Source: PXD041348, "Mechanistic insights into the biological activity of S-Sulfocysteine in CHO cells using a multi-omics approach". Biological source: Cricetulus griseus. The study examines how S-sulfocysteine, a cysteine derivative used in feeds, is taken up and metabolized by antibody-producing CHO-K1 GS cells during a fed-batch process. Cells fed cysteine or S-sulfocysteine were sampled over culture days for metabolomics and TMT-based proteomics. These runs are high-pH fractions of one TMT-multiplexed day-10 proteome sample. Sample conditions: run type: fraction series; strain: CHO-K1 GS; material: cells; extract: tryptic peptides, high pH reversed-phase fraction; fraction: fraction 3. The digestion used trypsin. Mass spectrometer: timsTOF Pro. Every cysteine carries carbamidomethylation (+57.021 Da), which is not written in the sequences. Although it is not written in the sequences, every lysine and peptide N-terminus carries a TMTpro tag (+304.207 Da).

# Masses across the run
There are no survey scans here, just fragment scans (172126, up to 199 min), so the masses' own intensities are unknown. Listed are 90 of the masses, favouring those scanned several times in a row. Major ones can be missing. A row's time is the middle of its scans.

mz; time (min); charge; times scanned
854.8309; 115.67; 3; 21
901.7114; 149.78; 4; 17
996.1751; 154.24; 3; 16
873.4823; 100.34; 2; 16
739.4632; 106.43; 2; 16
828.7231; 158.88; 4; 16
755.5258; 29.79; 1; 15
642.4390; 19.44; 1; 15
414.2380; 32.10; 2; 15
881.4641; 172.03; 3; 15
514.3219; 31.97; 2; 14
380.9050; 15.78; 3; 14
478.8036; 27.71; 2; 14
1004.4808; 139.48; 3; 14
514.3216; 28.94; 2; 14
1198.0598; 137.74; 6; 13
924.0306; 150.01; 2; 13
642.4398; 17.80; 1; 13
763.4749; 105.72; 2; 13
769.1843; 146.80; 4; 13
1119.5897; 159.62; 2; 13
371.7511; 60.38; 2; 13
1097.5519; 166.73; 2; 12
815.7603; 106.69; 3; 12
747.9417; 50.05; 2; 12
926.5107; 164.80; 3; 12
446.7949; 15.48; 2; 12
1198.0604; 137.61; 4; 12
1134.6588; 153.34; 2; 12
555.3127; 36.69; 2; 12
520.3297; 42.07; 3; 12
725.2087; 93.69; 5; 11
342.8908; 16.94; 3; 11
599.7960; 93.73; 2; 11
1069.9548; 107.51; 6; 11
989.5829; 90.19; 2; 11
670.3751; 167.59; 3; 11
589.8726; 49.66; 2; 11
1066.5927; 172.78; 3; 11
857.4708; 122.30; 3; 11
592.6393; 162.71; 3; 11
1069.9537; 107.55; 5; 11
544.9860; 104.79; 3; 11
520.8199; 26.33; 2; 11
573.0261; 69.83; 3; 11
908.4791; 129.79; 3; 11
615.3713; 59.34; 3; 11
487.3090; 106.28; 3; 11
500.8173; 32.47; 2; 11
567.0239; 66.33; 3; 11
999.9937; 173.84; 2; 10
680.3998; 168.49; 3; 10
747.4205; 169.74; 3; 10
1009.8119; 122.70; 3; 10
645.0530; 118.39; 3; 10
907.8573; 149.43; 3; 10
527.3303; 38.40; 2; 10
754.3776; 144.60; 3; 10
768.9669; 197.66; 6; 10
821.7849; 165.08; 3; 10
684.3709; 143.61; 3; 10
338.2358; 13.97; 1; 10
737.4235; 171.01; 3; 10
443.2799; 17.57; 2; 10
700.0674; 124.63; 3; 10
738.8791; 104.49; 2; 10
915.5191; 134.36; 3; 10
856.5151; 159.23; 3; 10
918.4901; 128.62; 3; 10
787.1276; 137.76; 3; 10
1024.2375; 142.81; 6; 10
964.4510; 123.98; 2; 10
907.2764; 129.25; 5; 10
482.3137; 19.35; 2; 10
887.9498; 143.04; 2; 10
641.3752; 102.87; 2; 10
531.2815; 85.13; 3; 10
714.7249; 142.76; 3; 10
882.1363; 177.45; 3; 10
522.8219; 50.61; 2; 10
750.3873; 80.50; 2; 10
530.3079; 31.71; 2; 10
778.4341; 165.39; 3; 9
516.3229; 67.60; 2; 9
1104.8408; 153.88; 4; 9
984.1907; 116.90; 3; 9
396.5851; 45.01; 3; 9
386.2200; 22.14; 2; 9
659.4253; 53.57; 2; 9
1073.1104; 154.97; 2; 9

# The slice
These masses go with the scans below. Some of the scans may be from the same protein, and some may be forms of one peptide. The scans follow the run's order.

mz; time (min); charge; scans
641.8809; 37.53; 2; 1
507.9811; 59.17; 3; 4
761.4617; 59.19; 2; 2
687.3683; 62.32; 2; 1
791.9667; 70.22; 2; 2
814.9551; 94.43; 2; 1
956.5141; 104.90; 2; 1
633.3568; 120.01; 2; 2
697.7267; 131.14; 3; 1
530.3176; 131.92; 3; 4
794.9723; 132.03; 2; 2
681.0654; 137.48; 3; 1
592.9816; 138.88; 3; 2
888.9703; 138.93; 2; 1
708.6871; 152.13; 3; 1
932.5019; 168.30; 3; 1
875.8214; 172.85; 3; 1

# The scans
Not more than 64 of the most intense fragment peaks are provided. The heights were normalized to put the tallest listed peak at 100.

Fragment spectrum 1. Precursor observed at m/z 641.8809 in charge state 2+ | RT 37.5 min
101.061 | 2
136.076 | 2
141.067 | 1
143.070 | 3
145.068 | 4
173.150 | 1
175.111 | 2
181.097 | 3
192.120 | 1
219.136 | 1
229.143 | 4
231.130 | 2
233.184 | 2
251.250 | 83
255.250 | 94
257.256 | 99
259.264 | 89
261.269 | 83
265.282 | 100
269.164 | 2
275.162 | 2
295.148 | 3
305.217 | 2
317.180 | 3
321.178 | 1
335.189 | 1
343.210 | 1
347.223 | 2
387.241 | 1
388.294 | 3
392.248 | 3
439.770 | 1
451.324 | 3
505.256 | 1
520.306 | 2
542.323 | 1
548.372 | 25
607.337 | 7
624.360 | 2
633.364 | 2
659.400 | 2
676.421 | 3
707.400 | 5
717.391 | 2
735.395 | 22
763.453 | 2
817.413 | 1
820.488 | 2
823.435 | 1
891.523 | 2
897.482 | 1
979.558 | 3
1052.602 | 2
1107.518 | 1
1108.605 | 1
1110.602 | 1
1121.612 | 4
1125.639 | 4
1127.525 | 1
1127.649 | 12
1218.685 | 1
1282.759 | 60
Annotated peaks: 451.324 -> y1 +K; 548.372 -> y2 +P; 676.421 -> y3 +Q; 763.453 -> y4 +S; 820.488 -> y5 +G; 891.523 -> y6 +A; 392.248 -> b1 +S; 520.306 -> b3 +AG; 607.337 -> b4 +S; 735.395 -> b5 +Q; 659.400 -> y3-NH3; 717.391 -> b5-H2O; 707.400 -> a5; 633.364 -> precursor-NH3 2+; 1282.759 -> precursor; 305.217 -> intact tag
Assignment: SAGSQPK - 0.90
From: Mortality factor 4-like protein 2 (Morf4l2, A0A061HV37)

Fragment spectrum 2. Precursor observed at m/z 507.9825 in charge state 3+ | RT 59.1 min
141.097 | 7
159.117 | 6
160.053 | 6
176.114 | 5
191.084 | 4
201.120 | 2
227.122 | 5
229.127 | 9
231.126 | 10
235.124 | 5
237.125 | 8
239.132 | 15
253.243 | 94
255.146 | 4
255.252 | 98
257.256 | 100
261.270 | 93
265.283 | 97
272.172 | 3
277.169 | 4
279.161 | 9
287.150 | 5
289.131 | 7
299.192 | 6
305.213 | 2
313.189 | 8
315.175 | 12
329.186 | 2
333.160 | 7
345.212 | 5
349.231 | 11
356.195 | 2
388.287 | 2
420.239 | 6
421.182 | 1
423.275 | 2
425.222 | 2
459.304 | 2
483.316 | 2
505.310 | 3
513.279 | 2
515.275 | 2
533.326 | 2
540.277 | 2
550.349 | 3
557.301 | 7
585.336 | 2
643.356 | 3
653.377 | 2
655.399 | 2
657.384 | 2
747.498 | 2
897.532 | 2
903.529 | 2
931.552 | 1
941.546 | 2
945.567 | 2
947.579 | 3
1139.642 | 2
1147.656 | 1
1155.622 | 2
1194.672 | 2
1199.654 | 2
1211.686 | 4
Annotated peaks: 272.172 -> y2 +PR; 557.301 -> y5 +PST; 279.161 -> y5 2+; 420.239 -> b1 +D; 533.326 -> b2 +L; 483.316 -> b3 2+ +K; 255.146 -> y2-NH3; 356.195 -> y3-NH3; 540.277 -> y5-NH3; 305.213 -> intact tag
Assignment: DLKPSTPR - 0.90
From: Nucleophosmin (LOC100761791, A0A8C2LDB4)

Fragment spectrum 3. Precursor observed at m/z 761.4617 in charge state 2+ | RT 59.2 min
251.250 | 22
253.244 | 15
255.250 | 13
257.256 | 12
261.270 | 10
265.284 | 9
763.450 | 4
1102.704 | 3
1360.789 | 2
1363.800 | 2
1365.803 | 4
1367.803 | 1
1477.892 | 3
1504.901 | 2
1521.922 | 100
Annotated peaks: 1102.704 -> y7; 1521.922 -> precursor
Assignment: DLKPSTPR - 0.60; alternatively something else - 0.40
From: Nucleophosmin (LOC100761791, A0A8C2LDB4), if the peptide is right

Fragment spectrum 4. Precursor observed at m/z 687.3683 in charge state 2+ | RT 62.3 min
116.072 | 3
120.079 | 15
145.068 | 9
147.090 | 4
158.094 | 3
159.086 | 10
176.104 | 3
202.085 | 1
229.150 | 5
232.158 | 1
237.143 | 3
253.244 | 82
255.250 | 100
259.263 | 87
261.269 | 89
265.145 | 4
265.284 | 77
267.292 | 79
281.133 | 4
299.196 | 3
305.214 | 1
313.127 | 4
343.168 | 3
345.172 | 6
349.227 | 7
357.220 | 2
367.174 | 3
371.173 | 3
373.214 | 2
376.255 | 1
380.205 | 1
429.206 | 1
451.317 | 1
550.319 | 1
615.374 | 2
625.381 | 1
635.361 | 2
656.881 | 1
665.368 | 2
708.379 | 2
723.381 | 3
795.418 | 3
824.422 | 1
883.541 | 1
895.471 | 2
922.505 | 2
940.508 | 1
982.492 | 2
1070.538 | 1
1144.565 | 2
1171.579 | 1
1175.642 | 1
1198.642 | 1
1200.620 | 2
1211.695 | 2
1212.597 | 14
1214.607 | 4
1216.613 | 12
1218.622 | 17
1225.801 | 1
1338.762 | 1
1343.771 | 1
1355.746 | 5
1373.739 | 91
Annotated peaks: 723.381 -> y7; 824.422 -> y8 +T; 895.471 -> y9 +A; 982.492 -> y10 +S; 550.319 -> b3 +SSA; 708.379 -> b5 +TG; 795.418 -> b6 +S; 158.094 -> y1-NH3; 1373.739 -> precursor; 120.079 -> imm(F); 305.214 -> intact tag
Assignment: SSATGSVFTGR - 0.90
From: trans-L-3-hydroxyproline dehydratase (H671_5g13685, A0A061I6S2)

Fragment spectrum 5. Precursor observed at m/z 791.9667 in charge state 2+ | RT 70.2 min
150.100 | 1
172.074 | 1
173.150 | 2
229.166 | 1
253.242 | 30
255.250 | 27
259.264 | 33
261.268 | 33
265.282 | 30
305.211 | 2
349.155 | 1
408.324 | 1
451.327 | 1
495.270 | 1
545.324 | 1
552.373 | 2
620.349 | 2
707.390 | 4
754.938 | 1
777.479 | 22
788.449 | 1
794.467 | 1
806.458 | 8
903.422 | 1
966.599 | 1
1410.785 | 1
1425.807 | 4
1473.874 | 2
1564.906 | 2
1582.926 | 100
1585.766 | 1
Annotated peaks: 451.327 -> y1 +K; 552.373 -> y2 +T; 777.479 -> y4 +PQ; 620.349 -> b3 +VES; 707.390 -> b4 +S; 806.458 -> b5 +V; 788.449 -> b5-H2O; 1582.926 -> precursor
Assignment: VESSVPQTK - 0.90
From: Myeloid differentiation primary response protein MyD88 (Myd88, G3HQV3)

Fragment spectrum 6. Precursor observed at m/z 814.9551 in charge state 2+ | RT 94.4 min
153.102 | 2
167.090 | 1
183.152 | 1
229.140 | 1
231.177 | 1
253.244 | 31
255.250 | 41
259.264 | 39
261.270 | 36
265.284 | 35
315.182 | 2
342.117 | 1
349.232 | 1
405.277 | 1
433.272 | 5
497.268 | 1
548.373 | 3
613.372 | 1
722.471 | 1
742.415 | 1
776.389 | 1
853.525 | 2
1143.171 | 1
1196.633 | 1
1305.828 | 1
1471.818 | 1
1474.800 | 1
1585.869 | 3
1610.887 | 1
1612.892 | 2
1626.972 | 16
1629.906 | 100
Annotated peaks: 722.471 -> y4; 1196.633 -> y8; 433.272 -> b1 +Q; 776.389 -> b4 +PMD; 405.277 -> a1
Assignment: QPMDMGTIK - 0.90
From: Bromodomain-containing protein 2 (H671_1g3222, A0A061INS9)

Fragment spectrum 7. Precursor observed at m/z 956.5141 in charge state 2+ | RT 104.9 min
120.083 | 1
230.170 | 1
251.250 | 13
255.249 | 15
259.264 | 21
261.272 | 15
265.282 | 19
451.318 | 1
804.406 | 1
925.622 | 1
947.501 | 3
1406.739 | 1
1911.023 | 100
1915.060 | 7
Annotated peaks: 451.318 -> y1 +K; 1406.739 -> y10; 947.501 -> precursor-H2O 2+; 120.083 -> imm(F)
Assignment: NSASLFTASDYK - 0.60; alternatively something else - 0.40
From: Mortality factor 4-like protein 2 (Morf4l2, A0A061HV37), if the peptide is right

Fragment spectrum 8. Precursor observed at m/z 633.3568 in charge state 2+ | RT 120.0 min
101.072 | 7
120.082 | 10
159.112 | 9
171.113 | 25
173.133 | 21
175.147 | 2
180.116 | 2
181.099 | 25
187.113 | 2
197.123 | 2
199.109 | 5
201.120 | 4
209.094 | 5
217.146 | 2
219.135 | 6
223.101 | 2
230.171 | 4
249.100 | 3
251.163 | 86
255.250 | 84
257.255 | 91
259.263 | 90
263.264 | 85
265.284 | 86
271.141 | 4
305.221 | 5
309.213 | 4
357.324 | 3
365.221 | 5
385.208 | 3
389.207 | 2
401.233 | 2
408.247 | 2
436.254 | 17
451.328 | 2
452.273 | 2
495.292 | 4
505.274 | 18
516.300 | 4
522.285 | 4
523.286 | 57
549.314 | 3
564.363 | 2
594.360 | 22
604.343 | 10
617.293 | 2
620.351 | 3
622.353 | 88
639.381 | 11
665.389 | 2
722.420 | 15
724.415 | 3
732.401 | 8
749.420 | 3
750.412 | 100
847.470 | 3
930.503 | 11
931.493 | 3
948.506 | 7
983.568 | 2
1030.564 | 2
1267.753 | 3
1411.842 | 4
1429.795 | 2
Annotated peaks: 219.135 -> y2 +SL; 516.300 -> y5 +PTV; 436.254 -> b1 +M; 523.286 -> b2 +S; 622.353 -> b3 +V; 750.412 -> b4 +Q; 847.470 -> b5 +P; 948.506 -> b6 +T; 201.120 -> y2-H2O; 401.233 -> y4-H2O; 505.274 -> b2-H2O; 604.343 -> b3-H2O; 732.401 -> b4-H2O; 930.503 -> b6-H2O; 931.493 -> b6-NH3; 1030.564 -> b7-NH3; 495.292 -> a2; 594.360 -> a3; 722.420 -> a4; 385.208 -> internal PTVS; 101.072 -> imm(Q)
Assignment: MSVQPTVSL - 0.99
From: Nucleophosmin (LOC100761791, A0A8C2LDB4)

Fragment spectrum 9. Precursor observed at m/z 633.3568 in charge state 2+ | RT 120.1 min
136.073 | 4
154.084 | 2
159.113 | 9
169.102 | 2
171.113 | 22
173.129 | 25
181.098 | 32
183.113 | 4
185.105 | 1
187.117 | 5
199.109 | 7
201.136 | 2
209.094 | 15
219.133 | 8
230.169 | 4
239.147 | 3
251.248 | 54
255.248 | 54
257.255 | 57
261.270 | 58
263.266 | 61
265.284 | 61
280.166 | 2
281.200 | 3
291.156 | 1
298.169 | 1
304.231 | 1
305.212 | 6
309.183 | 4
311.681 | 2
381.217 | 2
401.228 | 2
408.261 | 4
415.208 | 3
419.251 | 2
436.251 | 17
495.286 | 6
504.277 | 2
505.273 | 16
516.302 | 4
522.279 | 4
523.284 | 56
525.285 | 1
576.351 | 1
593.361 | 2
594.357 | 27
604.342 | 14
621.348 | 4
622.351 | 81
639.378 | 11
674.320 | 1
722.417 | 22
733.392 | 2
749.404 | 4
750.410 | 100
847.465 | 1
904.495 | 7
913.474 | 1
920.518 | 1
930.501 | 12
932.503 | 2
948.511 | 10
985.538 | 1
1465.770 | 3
Same precursor as scan 8 and at about the same time. Shared peaks include that scan's b1, b2, b3, b4, b5, b6, y2 and y5.
Annotated peaks: 219.133 -> y2 +SL; 419.251 -> y4 +TV; 516.302 -> y5 +P; 436.251 -> b1 +M; 523.284 -> b2 +S; 622.351 -> b3 +V; 750.410 -> b4 +Q; 847.465 -> b5 +P; 948.511 -> b6 +T; 505.273 -> b2-H2O; 604.342 -> b3-H2O; 733.392 -> b4-NH3; 930.501 -> b6-H2O; 408.261 -> a1; 495.286 -> a2; 594.357 -> a3; 722.417 -> a4; 920.518 -> a6; 305.212 -> intact tag
Assignment: MSVQPTVSL - 0.99
From: Nucleophosmin (LOC100761791, A0A8C2LDB4)

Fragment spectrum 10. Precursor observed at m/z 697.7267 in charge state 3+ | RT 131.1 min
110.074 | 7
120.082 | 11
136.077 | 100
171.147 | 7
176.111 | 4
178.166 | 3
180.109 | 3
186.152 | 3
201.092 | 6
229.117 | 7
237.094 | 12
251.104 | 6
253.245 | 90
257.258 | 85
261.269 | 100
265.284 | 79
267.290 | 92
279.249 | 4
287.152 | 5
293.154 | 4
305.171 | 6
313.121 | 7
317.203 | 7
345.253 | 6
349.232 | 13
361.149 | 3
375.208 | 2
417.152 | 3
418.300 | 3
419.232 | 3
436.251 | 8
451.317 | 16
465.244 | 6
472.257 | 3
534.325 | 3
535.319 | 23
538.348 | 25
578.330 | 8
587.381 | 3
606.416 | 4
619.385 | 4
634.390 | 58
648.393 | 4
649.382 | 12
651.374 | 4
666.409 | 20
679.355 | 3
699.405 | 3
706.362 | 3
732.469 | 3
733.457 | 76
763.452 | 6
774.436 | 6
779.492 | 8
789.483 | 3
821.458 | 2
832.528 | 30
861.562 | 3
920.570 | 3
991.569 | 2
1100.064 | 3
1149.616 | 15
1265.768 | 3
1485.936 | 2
Annotated peaks: 451.317 -> y1 +K; 538.348 -> y2 +S; 666.409 -> y3 +Q; 779.492 -> y4 +L; 436.251 -> b1 +M; 535.319 -> b2 +V; 634.390 -> b3 +V; 733.457 -> b4 +V; 832.528 -> b5 +V; 1149.616 -> b8 +SDD; 648.393 -> y3-H2O; 649.382 -> y3-NH3; 136.077 -> imm(Y)
Assignment: MVVVVSDDYLQSK - 0.99
From: Myeloid differentiation primary response protein MyD88 (Myd88, G3HQV3)

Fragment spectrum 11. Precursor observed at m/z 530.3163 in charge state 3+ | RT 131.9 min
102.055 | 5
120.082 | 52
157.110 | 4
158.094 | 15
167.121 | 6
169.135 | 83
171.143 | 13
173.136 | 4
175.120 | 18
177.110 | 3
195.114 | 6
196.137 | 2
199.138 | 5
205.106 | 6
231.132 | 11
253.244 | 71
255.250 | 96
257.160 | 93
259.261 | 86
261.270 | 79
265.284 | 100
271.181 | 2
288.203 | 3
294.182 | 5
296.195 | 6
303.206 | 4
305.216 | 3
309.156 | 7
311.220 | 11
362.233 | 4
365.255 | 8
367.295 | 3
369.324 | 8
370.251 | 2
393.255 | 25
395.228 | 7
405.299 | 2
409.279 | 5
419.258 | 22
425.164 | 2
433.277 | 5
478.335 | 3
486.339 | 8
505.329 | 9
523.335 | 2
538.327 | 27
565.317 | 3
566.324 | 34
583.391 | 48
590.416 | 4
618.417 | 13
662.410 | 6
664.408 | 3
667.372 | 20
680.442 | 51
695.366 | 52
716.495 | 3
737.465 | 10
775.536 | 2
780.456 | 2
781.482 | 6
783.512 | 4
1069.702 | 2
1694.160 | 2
Annotated peaks: 175.120 -> y1 +R; 288.203 -> y2 +L; 486.339 -> y4 +VV; 583.391 -> y5 +P; 680.442 -> y6 +P; 781.482 -> y7 +T; 362.233 -> b1 +G; 419.258 -> b2 +G; 566.324 -> b3 +F; 695.366 -> b4 +E; 158.094 -> y1-NH3; 271.181 -> y2-NH3; 538.327 -> a3; 667.372 -> a4; 294.182 -> internal PPV; 296.195 -> internal PVV; 395.228 -> internal TPPV; 409.279 -> internal PVVL; 102.055 -> imm(E); 120.082 -> imm(F); 305.216 -> intact tag
Assignment: GGFEITPPVVLR - 0.99
From: Nucleophosmin (LOC100761791, A0A8C2LDB4)

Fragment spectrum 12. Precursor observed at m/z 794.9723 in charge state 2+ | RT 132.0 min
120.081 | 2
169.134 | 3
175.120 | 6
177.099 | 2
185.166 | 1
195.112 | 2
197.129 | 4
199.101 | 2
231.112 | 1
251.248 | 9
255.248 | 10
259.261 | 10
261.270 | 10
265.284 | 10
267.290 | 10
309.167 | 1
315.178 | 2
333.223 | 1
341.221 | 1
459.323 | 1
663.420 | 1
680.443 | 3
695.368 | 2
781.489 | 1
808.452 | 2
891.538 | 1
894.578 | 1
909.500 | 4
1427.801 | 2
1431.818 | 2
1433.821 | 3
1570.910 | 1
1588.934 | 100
The same neutral mass as scan 11, in a different charge state and at about the same time. The peaks in common include that scan's b4, y1, y6 and y7.
Annotated peaks: 175.120 -> y1 +R; 680.443 -> y6; 781.489 -> y7 +T; 894.578 -> y8 +I; 695.368 -> b4; 808.452 -> b5 +I; 909.500 -> b6 +T; 663.420 -> y6-NH3; 1588.934 -> precursor; 120.081 -> imm(F)
Assignment: GGFEITPPVVLR - 0.90
From: Nucleophosmin (LOC100761791, A0A8C2LDB4)

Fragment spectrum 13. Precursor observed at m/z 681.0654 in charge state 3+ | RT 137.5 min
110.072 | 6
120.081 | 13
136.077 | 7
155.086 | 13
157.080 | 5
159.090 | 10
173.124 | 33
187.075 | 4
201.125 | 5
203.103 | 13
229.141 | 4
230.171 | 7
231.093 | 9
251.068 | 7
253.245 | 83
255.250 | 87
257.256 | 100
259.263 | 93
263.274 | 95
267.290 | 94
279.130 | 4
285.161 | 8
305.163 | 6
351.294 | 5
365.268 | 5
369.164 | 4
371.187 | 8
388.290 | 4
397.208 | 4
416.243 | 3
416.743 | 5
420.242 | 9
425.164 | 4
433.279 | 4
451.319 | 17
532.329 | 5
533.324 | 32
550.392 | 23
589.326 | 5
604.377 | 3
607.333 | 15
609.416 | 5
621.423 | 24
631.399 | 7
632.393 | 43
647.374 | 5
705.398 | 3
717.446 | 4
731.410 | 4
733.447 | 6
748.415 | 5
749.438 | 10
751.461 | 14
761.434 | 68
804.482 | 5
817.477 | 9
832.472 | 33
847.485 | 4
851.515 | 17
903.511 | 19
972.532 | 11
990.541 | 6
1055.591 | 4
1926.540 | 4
Annotated peaks: 451.319 -> y1 +K; 550.392 -> y2 +V; 621.423 -> y3 +A; 851.515 -> y5 +TE; 705.398 -> y11 2+; 420.242 -> b1 +D; 533.324 -> b2 +L; 632.393 -> b3 +V; 761.434 -> b4 +E; 832.472 -> b5 +A; 903.511 -> b6 +A; 990.541 -> b7 +S; 733.447 -> y4-NH3; 972.532 -> b7-H2O; 804.482 -> a5
Assignment: DLVEAASTVTEAVK - 0.90
From: trans-L-3-hydroxyproline dehydratase (H671_5g13685, A0A061I6S2)

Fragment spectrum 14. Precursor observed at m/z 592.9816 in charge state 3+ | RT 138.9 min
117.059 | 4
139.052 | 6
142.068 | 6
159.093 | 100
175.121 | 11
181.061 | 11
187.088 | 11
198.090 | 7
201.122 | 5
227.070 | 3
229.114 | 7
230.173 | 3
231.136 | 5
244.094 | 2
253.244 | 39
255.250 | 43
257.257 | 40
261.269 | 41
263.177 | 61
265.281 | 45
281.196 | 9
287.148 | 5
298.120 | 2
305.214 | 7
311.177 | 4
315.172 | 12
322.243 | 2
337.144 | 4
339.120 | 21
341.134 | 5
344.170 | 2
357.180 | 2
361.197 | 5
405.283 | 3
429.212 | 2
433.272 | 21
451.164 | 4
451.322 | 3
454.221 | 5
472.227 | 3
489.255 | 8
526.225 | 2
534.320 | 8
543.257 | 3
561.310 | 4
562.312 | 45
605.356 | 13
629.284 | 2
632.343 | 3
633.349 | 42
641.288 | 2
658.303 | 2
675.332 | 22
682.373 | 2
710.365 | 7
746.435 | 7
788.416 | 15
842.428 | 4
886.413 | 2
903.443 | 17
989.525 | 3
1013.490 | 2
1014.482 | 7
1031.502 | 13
Annotated peaks: 175.121 -> y1 +R; 361.197 -> y2 +W; 489.255 -> y3 +Q; 675.332 -> y4 +W; 788.416 -> y5 +L; 903.443 -> y6 +D; 1031.502 -> y7 +Q; 433.272 -> b1 +Q; 562.312 -> b2 +E; 633.349 -> b3 +A; 746.435 -> b4 +I; 989.525 -> b6 +QD; 344.170 -> y2-NH3; 472.227 -> y3-NH3; 658.303 -> y4-NH3; 886.413 -> y6-NH3; 1013.490 -> y7-H2O; 1014.482 -> y7-NH3; 534.320 -> a2; 605.356 -> a3; 244.094 -> internal QD; 543.257 -> internal QDLW; 159.093 -> imm(W); 305.214 -> intact tag
Assignment: QEAIQDLWQWR - 0.99
From: Nucleophosmin (LOC100761791, A0A8C2LDB4)

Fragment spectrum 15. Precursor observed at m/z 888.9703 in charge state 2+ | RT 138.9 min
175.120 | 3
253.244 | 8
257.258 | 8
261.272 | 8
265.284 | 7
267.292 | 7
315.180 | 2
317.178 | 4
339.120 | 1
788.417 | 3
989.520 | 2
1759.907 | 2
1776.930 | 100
The same neutral mass as scan 14, in a different charge state and at about the same time. Recurring here: scan 14's b6, y1 and y5.
Annotated peaks: 175.120 -> y1 +R; 788.417 -> y5; 989.520 -> b6; 1776.930 -> precursor
Assignment: QEAIQDLWQWR - 0.60; alternatively something else - 0.40
From: Nucleophosmin (LOC100761791, A0A8C2LDB4), if the peptide is right

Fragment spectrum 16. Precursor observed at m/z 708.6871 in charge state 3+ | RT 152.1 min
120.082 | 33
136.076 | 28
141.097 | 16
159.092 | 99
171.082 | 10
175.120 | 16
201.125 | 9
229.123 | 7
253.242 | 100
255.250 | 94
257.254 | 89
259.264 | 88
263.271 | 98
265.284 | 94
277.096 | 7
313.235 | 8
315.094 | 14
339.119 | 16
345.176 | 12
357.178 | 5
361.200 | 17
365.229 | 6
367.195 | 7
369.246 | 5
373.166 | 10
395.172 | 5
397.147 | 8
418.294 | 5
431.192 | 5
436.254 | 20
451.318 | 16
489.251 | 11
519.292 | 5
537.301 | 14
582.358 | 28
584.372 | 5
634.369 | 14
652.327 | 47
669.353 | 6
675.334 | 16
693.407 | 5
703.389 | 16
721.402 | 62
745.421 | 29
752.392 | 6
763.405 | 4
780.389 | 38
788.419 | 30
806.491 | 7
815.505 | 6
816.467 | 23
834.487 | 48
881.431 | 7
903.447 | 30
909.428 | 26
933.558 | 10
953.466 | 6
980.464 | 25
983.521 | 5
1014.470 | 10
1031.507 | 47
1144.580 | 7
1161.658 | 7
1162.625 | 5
Relative to scan 14, the neutral mass is about 347.12 Da heavier. The peaks in common include scan 14's y1, y2, y3, y4, y5, y6 and y7. Shifted by that mass: that scan's b1 to 780.389 (b4 here), b2 to 909.428 (b5 here), b3 to 980.464 (b6 here).
Annotated peaks: 175.120 -> y1 +R; 361.200 -> y2 +W; 489.251 -> y3 +Q; 675.334 -> y4 +W; 788.419 -> y5 +L; 903.447 -> y6 +D; 1031.507 -> y7 +Q; 1144.580 -> y8 +I; 436.254 -> b1 +M; 537.301 -> b2 +T; 652.327 -> b3 +D; 780.389 -> b4 +Q; 909.428 -> b5 +E; 980.464 -> b6 +A; 1014.470 -> y7-NH3; 519.292 -> b2-H2O; 752.392 -> a4; 881.431 -> a5; 357.178 -> internal IQD; 159.092 -> imm(W)
Assignment: MTDQEAIQDLWQWR - 0.99
From: Nucleophosmin (LOC100761791, A0A8C2LDB4)

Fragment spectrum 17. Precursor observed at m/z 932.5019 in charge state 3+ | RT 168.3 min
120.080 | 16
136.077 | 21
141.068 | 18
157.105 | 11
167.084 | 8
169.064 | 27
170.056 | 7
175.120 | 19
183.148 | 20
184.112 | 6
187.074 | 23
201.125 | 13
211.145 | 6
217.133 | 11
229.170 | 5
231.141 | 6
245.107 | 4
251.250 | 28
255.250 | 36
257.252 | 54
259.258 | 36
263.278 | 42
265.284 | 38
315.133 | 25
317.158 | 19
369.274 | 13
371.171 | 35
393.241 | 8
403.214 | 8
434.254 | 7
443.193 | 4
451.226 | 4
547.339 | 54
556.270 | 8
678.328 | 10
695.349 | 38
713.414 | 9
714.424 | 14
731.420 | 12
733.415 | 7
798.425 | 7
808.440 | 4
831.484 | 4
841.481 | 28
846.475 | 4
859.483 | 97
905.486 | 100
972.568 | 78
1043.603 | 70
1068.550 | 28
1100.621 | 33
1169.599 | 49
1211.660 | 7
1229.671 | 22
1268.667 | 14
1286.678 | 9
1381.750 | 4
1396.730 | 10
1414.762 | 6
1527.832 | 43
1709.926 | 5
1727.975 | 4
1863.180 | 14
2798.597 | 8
Annotated peaks: 175.120 -> y1 +R; 451.226 -> y3 +EF; 695.349 -> y5 +PF; 808.440 -> y6 +L; 905.486 -> y7 +P; 1068.550 -> y8 +Y; 1169.599 -> y9 +T; 1268.667 -> y10 +V; 1381.750 -> y11 +L; 434.254 -> b1 +E; 547.339 -> b2 +L; 731.420 -> b4 +PS; 859.483 -> b5 +Q; 972.568 -> b6 +L; 1043.603 -> b7 +A; 1100.621 -> b8 +G; 1229.671 -> b9 +E; 1286.678 -> b10 +G; 1414.762 -> b11 +Q; 1527.832 -> b12 +L; 678.328 -> y5-NH3; 713.414 -> b4-H2O; 841.481 -> b5-H2O; 1211.660 -> b9-H2O; 1396.730 -> b11-H2O; 1709.926 -> b14-H2O; 831.484 -> a5; 183.148 -> internal LP-CO; 201.125 -> internal VT; 211.145 -> internal LP; 120.080 -> imm(F); 136.077 -> imm(Y)
Assignment: ELPSQLAGEGQLVTYPLPFEFR - 0.99
From: Magnesium transporter (I79_008735, G3HDW8)

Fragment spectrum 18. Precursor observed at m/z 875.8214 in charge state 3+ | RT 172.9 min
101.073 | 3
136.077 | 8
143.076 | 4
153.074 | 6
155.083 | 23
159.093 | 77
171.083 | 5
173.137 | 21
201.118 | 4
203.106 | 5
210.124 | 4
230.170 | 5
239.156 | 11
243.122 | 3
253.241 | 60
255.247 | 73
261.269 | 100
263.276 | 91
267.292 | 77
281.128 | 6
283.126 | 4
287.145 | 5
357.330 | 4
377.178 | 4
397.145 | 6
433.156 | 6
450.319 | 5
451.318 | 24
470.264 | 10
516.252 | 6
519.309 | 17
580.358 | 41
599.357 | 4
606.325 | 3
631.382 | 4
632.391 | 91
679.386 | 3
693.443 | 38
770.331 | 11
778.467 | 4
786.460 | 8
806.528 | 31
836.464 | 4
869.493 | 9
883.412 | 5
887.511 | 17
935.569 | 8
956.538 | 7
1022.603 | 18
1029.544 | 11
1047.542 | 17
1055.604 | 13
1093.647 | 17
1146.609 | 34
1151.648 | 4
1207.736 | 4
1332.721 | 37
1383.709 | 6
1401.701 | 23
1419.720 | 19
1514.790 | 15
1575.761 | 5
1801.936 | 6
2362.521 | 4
Annotated peaks: 451.318 -> y1 +K; 580.358 -> y2 +E; 693.443 -> y3 +I; 806.528 -> y4 +L; 935.569 -> y5 +E; 1022.603 -> y6 +S; 1093.647 -> y7 +A; 519.309 -> b2 +DV; 632.391 -> b3 +L; 786.460 -> b5 +PG; 887.511 -> b6 +T; 1047.542 -> b7 +C; 1146.609 -> b8 +V; 1419.720 -> b10 +WS; 869.493 -> b6-H2O; 1401.701 -> b10-H2O; 1514.790 -> b11-H2O; 159.093 -> imm(W)
Assignment: DVLPGTCVWSIASELIEK - 0.99
From: Myeloid differentiation primary response protein MyD88 (Myd88, G3HQV3)

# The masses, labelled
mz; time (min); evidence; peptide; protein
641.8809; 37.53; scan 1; SAGSQPK; Morf4l2
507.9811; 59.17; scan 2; DLKPSTPR; Nucleophosmin (A0A8C2LDB4)
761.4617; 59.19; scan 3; DLKPSTPR (uncertain); Nucleophosmin (A0A8C2LDB4), if the peptide is right
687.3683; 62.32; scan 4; SSATGSVFTGR; trans-L-3-hydroxyproline dehydratase (A0A061I6S2)
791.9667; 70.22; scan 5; VESSVPQTK; Myd88
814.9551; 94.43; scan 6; QPMDMGTIK; Bromodomain-containing protein 2 (A0A061INS9)
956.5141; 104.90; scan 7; NSASLFTASDYK (uncertain); Morf4l2, if the peptide is right
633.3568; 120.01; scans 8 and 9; MSVQPTVSL; Nucleophosmin (A0A8C2LDB4)
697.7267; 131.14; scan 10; MVVVVSDDYLQSK; Myd88
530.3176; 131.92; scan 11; GGFEITPPVVLR; Nucleophosmin (A0A8C2LDB4)
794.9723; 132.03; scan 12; GGFEITPPVVLR; Nucleophosmin (A0A8C2LDB4)
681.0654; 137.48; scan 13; DLVEAASTVTEAVK; trans-L-3-hydroxyproline dehydratase (A0A061I6S2)
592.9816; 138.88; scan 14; QEAIQDLWQWR; Nucleophosmin (A0A8C2LDB4)
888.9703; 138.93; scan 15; QEAIQDLWQWR (uncertain); Nucleophosmin (A0A8C2LDB4), if the peptide is right
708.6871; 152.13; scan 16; MTDQEAIQDLWQWR; Nucleophosmin (A0A8C2LDB4)
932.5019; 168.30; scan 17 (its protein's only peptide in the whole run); ELPSQLAGEGQLVTYPLPFEFR; Magnesium transporter (G3HDW8) (rests on one peptide)
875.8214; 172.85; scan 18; DVLPGTCVWSIASELIEK; Myd88

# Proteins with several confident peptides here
- Scans 2, 8, 9, 11, 12, 14 and 16: 5 peptides of Nucleophosmin (LOC100761791, A0A8C2LDB4). These scans cover residues 81-101, 212-219 and 276-289 of its 292 residues. Scans 3 and 15 may belong here too.
- Scans 4 and 13: 2 peptides of trans-L-3-hydroxyproline dehydratase (H671_5g13685, A0A061I6S2). These scans cover residues 211-224 and 300-310 of its 657 residues.
- Scans 5, 10 and 18: 3 peptides of Myeloid differentiation primary response protein MyD88 (Myd88, G3HQV3). These scans cover residues 134-142, 197-214 and 219-231 of its 296 residues.